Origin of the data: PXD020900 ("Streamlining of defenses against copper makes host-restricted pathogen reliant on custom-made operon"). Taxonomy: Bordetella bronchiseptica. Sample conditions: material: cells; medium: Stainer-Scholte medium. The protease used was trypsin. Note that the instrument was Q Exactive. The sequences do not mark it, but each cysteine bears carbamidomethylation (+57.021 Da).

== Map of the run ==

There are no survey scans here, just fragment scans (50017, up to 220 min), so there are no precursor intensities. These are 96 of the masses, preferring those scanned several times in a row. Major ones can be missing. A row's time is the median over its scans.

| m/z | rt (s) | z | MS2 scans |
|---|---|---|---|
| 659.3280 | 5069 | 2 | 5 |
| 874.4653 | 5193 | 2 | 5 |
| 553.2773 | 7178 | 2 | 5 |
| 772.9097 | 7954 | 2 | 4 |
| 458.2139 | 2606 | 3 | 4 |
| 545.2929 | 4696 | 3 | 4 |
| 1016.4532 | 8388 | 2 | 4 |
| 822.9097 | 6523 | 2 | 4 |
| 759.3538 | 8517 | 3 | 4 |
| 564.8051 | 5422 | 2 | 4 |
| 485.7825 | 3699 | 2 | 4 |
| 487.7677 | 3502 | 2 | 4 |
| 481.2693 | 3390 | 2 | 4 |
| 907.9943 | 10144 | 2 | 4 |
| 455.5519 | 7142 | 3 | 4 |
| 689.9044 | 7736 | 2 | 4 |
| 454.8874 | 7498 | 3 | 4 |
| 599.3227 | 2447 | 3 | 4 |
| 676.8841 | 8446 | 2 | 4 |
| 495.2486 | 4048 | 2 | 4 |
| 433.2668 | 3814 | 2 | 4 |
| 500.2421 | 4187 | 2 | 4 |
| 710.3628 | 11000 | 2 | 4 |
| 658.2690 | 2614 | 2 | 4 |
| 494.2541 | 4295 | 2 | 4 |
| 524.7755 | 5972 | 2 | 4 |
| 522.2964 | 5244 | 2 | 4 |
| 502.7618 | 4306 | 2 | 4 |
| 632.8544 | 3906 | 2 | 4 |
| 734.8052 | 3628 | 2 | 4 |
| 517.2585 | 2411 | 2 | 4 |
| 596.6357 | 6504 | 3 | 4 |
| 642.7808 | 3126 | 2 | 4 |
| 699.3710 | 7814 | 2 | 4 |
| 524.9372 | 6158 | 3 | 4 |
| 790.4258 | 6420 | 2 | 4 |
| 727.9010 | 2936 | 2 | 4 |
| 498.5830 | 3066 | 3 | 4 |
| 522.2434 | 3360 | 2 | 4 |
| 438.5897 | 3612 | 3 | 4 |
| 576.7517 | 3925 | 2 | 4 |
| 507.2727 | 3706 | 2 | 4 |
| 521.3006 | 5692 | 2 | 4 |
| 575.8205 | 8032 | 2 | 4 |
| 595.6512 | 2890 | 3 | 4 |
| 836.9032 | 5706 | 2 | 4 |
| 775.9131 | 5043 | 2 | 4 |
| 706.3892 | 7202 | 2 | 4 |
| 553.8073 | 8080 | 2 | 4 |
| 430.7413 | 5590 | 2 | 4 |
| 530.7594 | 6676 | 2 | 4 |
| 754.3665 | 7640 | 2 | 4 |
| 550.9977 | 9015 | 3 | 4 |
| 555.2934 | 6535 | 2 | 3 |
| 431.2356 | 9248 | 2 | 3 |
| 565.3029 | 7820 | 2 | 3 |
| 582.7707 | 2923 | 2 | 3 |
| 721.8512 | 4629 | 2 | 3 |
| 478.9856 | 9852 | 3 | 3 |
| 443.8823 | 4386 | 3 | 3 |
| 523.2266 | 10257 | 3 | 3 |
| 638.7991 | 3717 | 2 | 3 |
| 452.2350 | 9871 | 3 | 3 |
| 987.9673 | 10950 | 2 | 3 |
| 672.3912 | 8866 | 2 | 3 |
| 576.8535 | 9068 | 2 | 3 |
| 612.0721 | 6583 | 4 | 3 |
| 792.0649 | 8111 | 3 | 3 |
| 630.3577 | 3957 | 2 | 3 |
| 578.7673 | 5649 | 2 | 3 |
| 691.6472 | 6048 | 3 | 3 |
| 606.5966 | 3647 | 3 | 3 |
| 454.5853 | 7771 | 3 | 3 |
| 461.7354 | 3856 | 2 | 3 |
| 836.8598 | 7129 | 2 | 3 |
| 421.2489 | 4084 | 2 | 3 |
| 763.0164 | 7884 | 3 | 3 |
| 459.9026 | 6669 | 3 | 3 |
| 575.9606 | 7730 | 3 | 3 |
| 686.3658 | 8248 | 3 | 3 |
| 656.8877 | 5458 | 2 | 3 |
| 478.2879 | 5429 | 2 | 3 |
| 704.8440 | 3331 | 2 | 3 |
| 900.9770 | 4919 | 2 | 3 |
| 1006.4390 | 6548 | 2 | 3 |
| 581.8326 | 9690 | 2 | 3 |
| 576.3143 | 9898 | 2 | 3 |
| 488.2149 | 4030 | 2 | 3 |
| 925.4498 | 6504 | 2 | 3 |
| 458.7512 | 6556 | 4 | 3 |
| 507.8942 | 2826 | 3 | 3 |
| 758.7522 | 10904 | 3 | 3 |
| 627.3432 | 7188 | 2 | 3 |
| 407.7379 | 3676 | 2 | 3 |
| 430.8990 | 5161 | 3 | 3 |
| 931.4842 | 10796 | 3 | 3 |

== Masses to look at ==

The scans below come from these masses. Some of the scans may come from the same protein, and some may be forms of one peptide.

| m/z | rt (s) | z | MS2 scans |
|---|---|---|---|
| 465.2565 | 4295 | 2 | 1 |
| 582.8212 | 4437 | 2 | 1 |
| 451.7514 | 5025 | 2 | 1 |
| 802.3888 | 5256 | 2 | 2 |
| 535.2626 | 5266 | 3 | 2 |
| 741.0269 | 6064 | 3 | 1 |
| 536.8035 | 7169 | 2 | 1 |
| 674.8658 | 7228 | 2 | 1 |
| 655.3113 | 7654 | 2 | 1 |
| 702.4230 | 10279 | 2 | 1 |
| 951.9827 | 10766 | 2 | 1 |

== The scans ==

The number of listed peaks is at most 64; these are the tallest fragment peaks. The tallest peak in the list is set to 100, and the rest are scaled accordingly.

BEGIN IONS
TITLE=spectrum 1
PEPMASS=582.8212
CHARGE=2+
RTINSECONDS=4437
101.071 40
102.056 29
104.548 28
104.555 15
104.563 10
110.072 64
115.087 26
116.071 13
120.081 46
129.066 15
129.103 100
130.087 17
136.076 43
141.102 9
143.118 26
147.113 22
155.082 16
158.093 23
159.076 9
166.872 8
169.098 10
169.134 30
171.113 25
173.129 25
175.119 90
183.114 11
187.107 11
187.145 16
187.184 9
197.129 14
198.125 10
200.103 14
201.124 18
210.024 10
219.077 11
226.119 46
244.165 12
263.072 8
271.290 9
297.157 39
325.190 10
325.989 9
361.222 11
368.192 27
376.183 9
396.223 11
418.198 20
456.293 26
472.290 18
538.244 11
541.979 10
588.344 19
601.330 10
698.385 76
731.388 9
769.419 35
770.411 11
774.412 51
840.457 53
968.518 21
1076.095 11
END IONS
Ranked matches:
- VPQAAPETPVR | high
Matched peaks: 101.071 [immonium Q] | 102.056 [immonium E] | 158.093 [y1-NH3] | 169.134 [a2] | 175.119 [y1] | 197.129 [b2] | 297.157 [int. PQA] | 325.190 [b3] | 368.192 [int. PQAA] | 396.223 [b4] | 472.290 [y4] | 601.330 [y5] | 698.385 [y6] | 769.419 [y7] | 840.457 [y8] | 968.518 [y9]

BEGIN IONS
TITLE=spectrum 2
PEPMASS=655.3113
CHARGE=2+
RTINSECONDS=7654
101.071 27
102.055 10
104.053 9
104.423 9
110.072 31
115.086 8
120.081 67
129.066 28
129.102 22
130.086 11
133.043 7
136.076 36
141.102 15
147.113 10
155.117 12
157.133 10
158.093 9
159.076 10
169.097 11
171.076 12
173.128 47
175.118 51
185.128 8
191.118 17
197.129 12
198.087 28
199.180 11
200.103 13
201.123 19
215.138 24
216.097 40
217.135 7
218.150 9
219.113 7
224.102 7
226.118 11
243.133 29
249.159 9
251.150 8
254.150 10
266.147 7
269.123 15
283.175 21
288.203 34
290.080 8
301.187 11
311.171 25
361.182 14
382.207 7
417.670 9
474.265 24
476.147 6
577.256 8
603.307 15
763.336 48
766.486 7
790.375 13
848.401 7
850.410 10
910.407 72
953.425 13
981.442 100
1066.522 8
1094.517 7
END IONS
Ranked matches:
- GASIAFCEGEIR | high
Matched peaks: 101.071 [a2] | 102.055 [immonium E] | 120.081 [immonium F] | 129.066 [b2] | 133.043 [immonium C(cam)] | 157.133 [int. IA-CO] | 158.093 [y1-NH3] | 159.076 [int. AS] | 173.128 [int. SI-CO] | 175.118 [y1] | 185.128 [int. IA] | 191.118 [int. AF-CO] | 198.087 [b3-H2O] | 201.123 [int. SI] | 215.138 [int. EI-CO] | 216.097 [b3] | 219.113 [int. AF] | 243.133 [int. EI] | 288.203 [y2] | 290.080 [int. CE] | 311.171 [b4-H2O] | 382.207 [b5-H2O] | 474.265 [y4] | 603.307 [y5] | 763.336 [y6] | 910.407 [y7] | 981.442 [y8] | 1094.517 [y9]

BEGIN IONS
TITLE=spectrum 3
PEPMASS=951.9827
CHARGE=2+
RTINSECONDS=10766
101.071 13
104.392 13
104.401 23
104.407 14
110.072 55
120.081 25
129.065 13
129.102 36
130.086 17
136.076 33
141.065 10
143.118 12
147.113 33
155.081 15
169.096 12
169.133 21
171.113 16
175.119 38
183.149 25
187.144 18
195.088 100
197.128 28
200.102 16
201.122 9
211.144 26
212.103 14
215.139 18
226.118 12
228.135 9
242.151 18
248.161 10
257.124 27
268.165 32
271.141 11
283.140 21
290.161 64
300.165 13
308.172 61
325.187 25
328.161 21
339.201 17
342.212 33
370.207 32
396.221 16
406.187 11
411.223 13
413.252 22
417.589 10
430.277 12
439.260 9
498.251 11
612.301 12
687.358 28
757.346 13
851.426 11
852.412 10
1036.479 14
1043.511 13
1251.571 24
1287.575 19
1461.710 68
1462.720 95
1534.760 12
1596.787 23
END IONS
Ranked matches:
- GAAGLAPLGGTGEYPALCAR isolated at M+1 | high
Matched peaks: 101.071 [a2] | 129.065 [b2] | 136.076 [immonium Y] | 175.119 [y1] | 200.102 [b3] | 228.135 [int. LGG] | 242.151 [int. AGL] | 257.124 [b4] | 268.165 [int. PLG] | 325.187 [int. PLGG] | 339.201 [int. GLAP] | 342.212 [a5] | 370.207 [b5] | 406.187 [y3] | 687.358 [y6] | 1036.479 [y9] | 1251.571 [y12] | 1461.710 [y14] | 1462.720 [y14 13C]

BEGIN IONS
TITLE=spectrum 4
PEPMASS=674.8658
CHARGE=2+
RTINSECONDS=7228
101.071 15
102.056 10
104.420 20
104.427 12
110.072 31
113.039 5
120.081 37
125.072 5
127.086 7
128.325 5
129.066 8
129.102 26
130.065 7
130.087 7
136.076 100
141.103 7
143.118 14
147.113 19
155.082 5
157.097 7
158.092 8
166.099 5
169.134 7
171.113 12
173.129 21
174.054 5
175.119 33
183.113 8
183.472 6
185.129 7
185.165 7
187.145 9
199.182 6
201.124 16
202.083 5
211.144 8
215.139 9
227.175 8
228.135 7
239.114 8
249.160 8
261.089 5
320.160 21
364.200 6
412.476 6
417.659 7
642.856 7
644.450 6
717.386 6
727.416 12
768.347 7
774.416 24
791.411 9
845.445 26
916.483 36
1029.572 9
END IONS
Ranked matches:
- VGYIAAGAETLQR | high
Matched peaks: 101.071 [immonium Q] | 102.056 [immonium E] | 129.066 [int. AG] | 129.102 [a2] | 136.076 [immonium Y] | 157.097 [b2] | 158.092 [y1-NH3] | 175.119 [y1] | 185.129 [int. IA] | 187.145 [int. TL-CO] | 215.139 [int. TL] | 320.160 [b3] | 717.386 [y6] | 774.416 [y7] | 845.445 [y8] | 916.483 [y9] | 1029.572 [y10]

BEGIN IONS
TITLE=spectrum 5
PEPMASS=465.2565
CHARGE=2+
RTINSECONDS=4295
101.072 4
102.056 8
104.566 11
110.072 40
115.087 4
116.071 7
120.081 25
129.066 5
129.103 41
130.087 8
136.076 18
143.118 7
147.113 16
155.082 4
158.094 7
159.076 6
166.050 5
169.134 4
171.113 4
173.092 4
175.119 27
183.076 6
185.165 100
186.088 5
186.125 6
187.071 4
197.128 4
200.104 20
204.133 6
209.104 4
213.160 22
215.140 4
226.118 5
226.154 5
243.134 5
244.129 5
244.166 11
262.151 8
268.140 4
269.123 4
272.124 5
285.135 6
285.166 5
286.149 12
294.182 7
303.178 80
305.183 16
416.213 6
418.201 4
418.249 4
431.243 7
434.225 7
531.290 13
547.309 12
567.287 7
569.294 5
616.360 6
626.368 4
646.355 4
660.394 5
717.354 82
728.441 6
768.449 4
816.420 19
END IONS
Ranked matches:
- LVGELDQR | fairly high
Matched peaks: 101.072 [immonium Q] | 102.056 [immonium E] | 158.094 [y1-NH3] | 159.076 [int. GE-CO] | 175.119 [y1] | 185.165 [a2] | 187.071 [int. GE] | 213.160 [b2] | 215.140 [int. EL-CO] | 243.134 [int. EL] | 285.166 [y2-H2O] | 286.149 [y2-NH3] | 303.178 [y2] | 418.201 [y3] | 531.290 [y4] | 717.354 [y6] | 816.420 [y7]

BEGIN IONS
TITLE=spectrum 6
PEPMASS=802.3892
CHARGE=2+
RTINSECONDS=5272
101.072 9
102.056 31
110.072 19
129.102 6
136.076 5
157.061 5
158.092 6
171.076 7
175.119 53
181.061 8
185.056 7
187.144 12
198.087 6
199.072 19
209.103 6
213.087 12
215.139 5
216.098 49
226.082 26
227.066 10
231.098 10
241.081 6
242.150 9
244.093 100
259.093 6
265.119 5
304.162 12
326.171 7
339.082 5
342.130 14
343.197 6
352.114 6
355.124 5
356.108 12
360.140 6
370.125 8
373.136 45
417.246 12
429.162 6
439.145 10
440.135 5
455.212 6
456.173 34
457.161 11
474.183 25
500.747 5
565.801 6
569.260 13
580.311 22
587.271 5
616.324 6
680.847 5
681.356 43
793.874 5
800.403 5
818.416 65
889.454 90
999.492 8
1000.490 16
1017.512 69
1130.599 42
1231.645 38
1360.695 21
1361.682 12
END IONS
Ranked matches:
- NEETLQAHTYLER | high
Matched peaks: 101.072 [immonium Q] | 102.056 [immonium E] | 110.072 [immonium H] | 136.076 [immonium Y] | 158.092 [y1-NH3] | 175.119 [y1] | 187.144 [int. TL-CO] | 209.103 [int. AH] | 213.087 [int. ET-H2O] | 215.139 [int. TL] | 216.098 [a2] | 226.082 [b2-H2O] | 227.066 [b2-NH3] | 231.098 [int. ET] | 241.081 [int. EE-H2O] | 242.150 [int. LQ] | 244.093 [b2] | 259.093 [int. EE] | 265.119 [int. TY] | 304.162 [y2] | 342.130 [int. EET-H2O] | 343.197 [int. TLQ] | 355.124 [b3-H2O] | 356.108 [b3-NH3] | 360.140 [int. EET] | 373.136 [b3] | 417.246 [y3] | 456.173 [b4-H2O] | 457.161 [b4-NH3] | 474.183 [b4] | 500.747 [y8-NH3++] | 565.801 [y9++] | 569.260 [b5-H2O] | 580.311 [y4] | 587.271 [b5] | 616.324 [y10++] | 680.847 [y11++] | 681.356 [y5] | 793.874 [p-NH3++] | 800.403 [y6-H2O] | 818.416 [y6] | 889.454 [y7] | 1000.490 [y8-NH3] | 1017.512 [y8] | 1130.599 [y9] | 1231.645 [y10] | 1360.695 [y11]

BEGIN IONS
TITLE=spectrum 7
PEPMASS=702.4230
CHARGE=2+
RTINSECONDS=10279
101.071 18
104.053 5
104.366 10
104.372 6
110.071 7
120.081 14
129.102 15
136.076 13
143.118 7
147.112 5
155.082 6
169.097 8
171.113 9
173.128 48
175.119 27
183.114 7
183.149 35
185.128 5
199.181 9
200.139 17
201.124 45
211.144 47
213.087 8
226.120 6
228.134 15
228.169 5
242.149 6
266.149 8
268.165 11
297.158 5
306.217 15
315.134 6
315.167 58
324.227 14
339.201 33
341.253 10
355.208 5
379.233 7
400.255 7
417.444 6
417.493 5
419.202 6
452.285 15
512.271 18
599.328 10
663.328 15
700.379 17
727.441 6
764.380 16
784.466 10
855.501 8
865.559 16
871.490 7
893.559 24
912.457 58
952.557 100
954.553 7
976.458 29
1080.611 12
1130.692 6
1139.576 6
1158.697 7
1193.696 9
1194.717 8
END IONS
Ranked matches:
- LPLQPAGPQTLLR | high
Matched peaks: 101.071 [immonium Q] | 175.119 [y1] | 183.149 [a2] | 211.144 [b2] | 226.120 [int. PAG] | 306.217 [b3-H2O] | 324.227 [b3] | 339.201 [int. PLQ] | 452.285 [b4] | 727.441 [y6] | 784.466 [y7] | 855.501 [y8] | 952.557 [y9] | 1080.611 [y10] | 1193.696 [y11]

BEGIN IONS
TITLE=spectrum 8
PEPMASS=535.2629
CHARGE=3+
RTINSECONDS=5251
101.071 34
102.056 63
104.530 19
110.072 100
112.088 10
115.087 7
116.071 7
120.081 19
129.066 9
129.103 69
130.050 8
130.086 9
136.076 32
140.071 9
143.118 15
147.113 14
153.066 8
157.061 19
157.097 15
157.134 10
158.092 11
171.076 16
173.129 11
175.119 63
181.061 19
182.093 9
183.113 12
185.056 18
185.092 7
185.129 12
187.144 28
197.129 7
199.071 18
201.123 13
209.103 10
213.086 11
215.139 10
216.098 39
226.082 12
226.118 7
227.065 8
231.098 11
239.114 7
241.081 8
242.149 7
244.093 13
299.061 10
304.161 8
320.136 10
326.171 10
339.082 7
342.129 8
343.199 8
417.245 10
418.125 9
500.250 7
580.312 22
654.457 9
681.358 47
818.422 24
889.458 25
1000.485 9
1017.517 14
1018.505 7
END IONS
The same neutral mass as scan 6, in a different charge state and at about the same time. Recurring here: that scan's y1, y2, y3, y4, y5, y6, y7 and y8.
Ranked matches:
- NEETLQAHTYLER | high
Matched peaks: 101.071 [immonium Q] | 102.056 [immonium E] | 110.072 [immonium H] | 112.088 [immonium R-NH3] | 136.076 [immonium Y] | 158.092 [y1-NH3] | 175.119 [y1] | 187.144 [int. TL-CO] | 197.129 [int. TL-H2O] | 209.103 [int. AH] | 213.086 [int. ET-H2O] | 215.139 [int. TL] | 216.098 [a2] | 226.082 [b2-H2O] | 227.065 [b2-NH3] | 231.098 [int. ET] | 239.114 [int. HT] | 242.149 [int. LQ] | 244.093 [b2] | 304.161 [y2] | 343.199 [int. TLQ] | 417.245 [y3] | 500.250 [y8-H2O++] | 580.312 [y4] | 681.358 [y5] | 818.422 [y6] | 889.458 [y7] | 1000.485 [y8-NH3] | 1017.517 [y8]

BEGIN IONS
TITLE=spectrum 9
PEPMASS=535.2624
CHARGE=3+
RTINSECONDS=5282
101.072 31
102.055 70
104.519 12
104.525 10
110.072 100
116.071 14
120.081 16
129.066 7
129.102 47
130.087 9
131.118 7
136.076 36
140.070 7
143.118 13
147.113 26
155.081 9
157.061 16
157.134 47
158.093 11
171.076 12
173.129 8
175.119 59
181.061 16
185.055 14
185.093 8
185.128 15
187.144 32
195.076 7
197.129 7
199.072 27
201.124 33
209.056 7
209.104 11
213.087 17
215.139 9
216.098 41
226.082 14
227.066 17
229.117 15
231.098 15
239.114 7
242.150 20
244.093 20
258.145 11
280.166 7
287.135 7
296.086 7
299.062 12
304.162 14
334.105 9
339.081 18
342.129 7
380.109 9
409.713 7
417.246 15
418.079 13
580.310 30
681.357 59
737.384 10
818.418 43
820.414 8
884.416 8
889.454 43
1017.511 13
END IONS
Same precursor as scan 8. Recurring here: that scan's y1, y2, y3, y4, y5, y6, y7 and y8.
Ranked matches:
- NEETLQAHTYLER | high
Matched peaks: 101.072 [immonium Q] | 102.055 [immonium E] | 110.072 [immonium H] | 136.076 [immonium Y] | 158.093 [y1-NH3] | 175.119 [y1] | 187.144 [int. TL-CO] | 197.129 [int. TL-H2O] | 209.104 [int. AH] | 213.087 [int. ET-H2O] | 215.139 [int. TL] | 216.098 [a2] | 226.082 [b2-H2O] | 227.066 [b2-NH3] | 231.098 [int. ET] | 239.114 [int. HT] | 242.150 [int. LQ] | 244.093 [b2] | 287.135 [y2-NH3] | 304.162 [y2] | 409.713 [y6++] | 417.246 [y3] | 580.310 [y4] | 681.357 [y5] | 818.418 [y6] | 889.454 [y7] | 1017.511 [y8]

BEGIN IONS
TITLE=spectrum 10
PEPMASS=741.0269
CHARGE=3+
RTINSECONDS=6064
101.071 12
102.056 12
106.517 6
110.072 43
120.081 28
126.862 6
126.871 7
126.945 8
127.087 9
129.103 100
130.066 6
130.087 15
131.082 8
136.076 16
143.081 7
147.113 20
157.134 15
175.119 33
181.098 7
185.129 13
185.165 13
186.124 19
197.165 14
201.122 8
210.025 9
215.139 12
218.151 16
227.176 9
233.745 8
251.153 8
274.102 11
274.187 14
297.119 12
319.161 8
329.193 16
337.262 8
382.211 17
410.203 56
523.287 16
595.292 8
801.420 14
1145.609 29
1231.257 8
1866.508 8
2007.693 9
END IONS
Ranked matches: no confident match

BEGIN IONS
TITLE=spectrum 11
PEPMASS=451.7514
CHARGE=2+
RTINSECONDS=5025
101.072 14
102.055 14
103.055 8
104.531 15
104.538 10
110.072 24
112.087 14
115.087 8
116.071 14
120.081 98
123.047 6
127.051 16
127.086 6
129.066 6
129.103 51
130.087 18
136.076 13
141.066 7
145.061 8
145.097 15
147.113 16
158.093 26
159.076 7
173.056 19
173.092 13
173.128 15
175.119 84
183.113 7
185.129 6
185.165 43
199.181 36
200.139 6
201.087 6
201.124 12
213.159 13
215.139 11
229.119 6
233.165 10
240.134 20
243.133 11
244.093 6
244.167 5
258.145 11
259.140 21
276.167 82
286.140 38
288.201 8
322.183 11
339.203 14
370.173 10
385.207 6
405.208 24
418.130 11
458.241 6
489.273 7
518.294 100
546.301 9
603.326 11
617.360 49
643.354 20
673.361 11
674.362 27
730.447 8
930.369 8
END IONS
Ranked matches:
- GDLVIETR | high
Matched peaks: 102.055 [immonium E] | 112.087 [immonium R-NH3] | 145.061 [a2] | 158.093 [y1-NH3] | 173.056 [b2] | 175.119 [y1] | 258.145 [a3] | 259.140 [y2-NH3] | 276.167 [y2] | 286.140 [b3] | 385.207 [b4] | 405.208 [y3] | 518.294 [y4] | 617.360 [y5] | 730.447 [y6]

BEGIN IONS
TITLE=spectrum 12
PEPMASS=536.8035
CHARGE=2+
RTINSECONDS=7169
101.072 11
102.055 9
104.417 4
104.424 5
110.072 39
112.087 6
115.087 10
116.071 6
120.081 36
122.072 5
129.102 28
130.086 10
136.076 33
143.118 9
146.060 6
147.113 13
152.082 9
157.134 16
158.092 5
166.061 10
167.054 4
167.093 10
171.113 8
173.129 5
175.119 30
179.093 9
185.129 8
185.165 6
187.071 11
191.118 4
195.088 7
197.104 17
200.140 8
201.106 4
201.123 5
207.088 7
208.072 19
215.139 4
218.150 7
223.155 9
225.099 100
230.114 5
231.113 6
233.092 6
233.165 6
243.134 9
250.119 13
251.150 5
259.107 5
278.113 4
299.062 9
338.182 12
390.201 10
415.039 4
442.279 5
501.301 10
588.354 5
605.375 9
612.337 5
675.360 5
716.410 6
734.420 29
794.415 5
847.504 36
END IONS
Ranked matches:
- SHIEFLIGR isolated at M+1 | high
Matched peaks: 102.055 [immonium E] | 110.072 [immonium H] | 112.087 [immonium R-NH3] | 120.081 [immonium F] | 143.118 [int. IG-CO] | 158.092 [y1-NH3] | 171.113 [int. IG] | 175.119 [y1] | 197.104 [a2] | 207.088 [b2-H2O] | 215.139 [int. IE-CO] | 223.155 [int. HI-CO] | 225.099 [b2] | 243.134 [int. IE] | 251.150 [int. HI] | 338.182 [b3] | 390.201 [int. IEF] | 588.354 [y5-NH3] | 605.375 [y5] | 716.410 [y6-H2O] | 734.420 [y6] | 847.504 [y7]

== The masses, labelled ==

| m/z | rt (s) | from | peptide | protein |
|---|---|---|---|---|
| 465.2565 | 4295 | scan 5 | LVGELDQR | upp |
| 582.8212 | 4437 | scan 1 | VPQAAPETPVR | Transcriptional regulator, GntR family (A0ABR4RI82) |
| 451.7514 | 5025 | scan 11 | GDLVIETR | Thioesterase domain-containing protein (A0ABR4RCU6) |
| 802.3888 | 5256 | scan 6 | NEETLQAHTYLER | upp |
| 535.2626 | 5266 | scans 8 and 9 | NEETLQAHTYLER | upp |
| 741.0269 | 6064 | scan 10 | not assigned | - |
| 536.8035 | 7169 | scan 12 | SHIEFLIGR isolated at M+1 | 4-hydroxy-tetrahydrodipicolinate synthase (A0ABR4R8T8) |
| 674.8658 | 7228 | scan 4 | VGYIAAGAETLQR | Transcriptional regulator, GntR family (A0ABR4RI82) |
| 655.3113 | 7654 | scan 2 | GASIAFCEGEIR | Thioesterase domain-containing protein (A0ABR4RCU6) |
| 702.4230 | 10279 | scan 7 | LPLQPAGPQTLLR | 4-hydroxy-tetrahydrodipicolinate synthase (A0ABR4R8T8) |
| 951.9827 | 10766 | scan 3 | GAAGLAPLGGTGEYPALCAR isolated at M+1 | 4-hydroxy-tetrahydrodipicolinate synthase (A0ABR4R8T8) |

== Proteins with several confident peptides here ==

- Scans 1 and 4: 2 peptides of Transcriptional regulator, GntR family (L490_4082, A0ABR4RI82). These scans cover residues 86-96 and 326-338 of its 466 residues.
- Scans 2 and 11: 2 peptides of Thioesterase domain-containing protein (L490_2916, A0ABR4RCU6). These scans cover residues 89-96 and 101-112 of its 136 residues.
- Scans 3, 7 and 12: 3 peptides of 4-hydroxy-tetrahydrodipicolinate synthase (L490_0436, A0ABR4R8T8). These scans cover residues 40-68 and 282-294 of its 304 residues.
- Scans 5, 6, 8 and 9: 2 peptides of Uracil phosphoribosyltransferase (upp, Q7WMM5). These scans cover residues 104-124 of its 213 residues.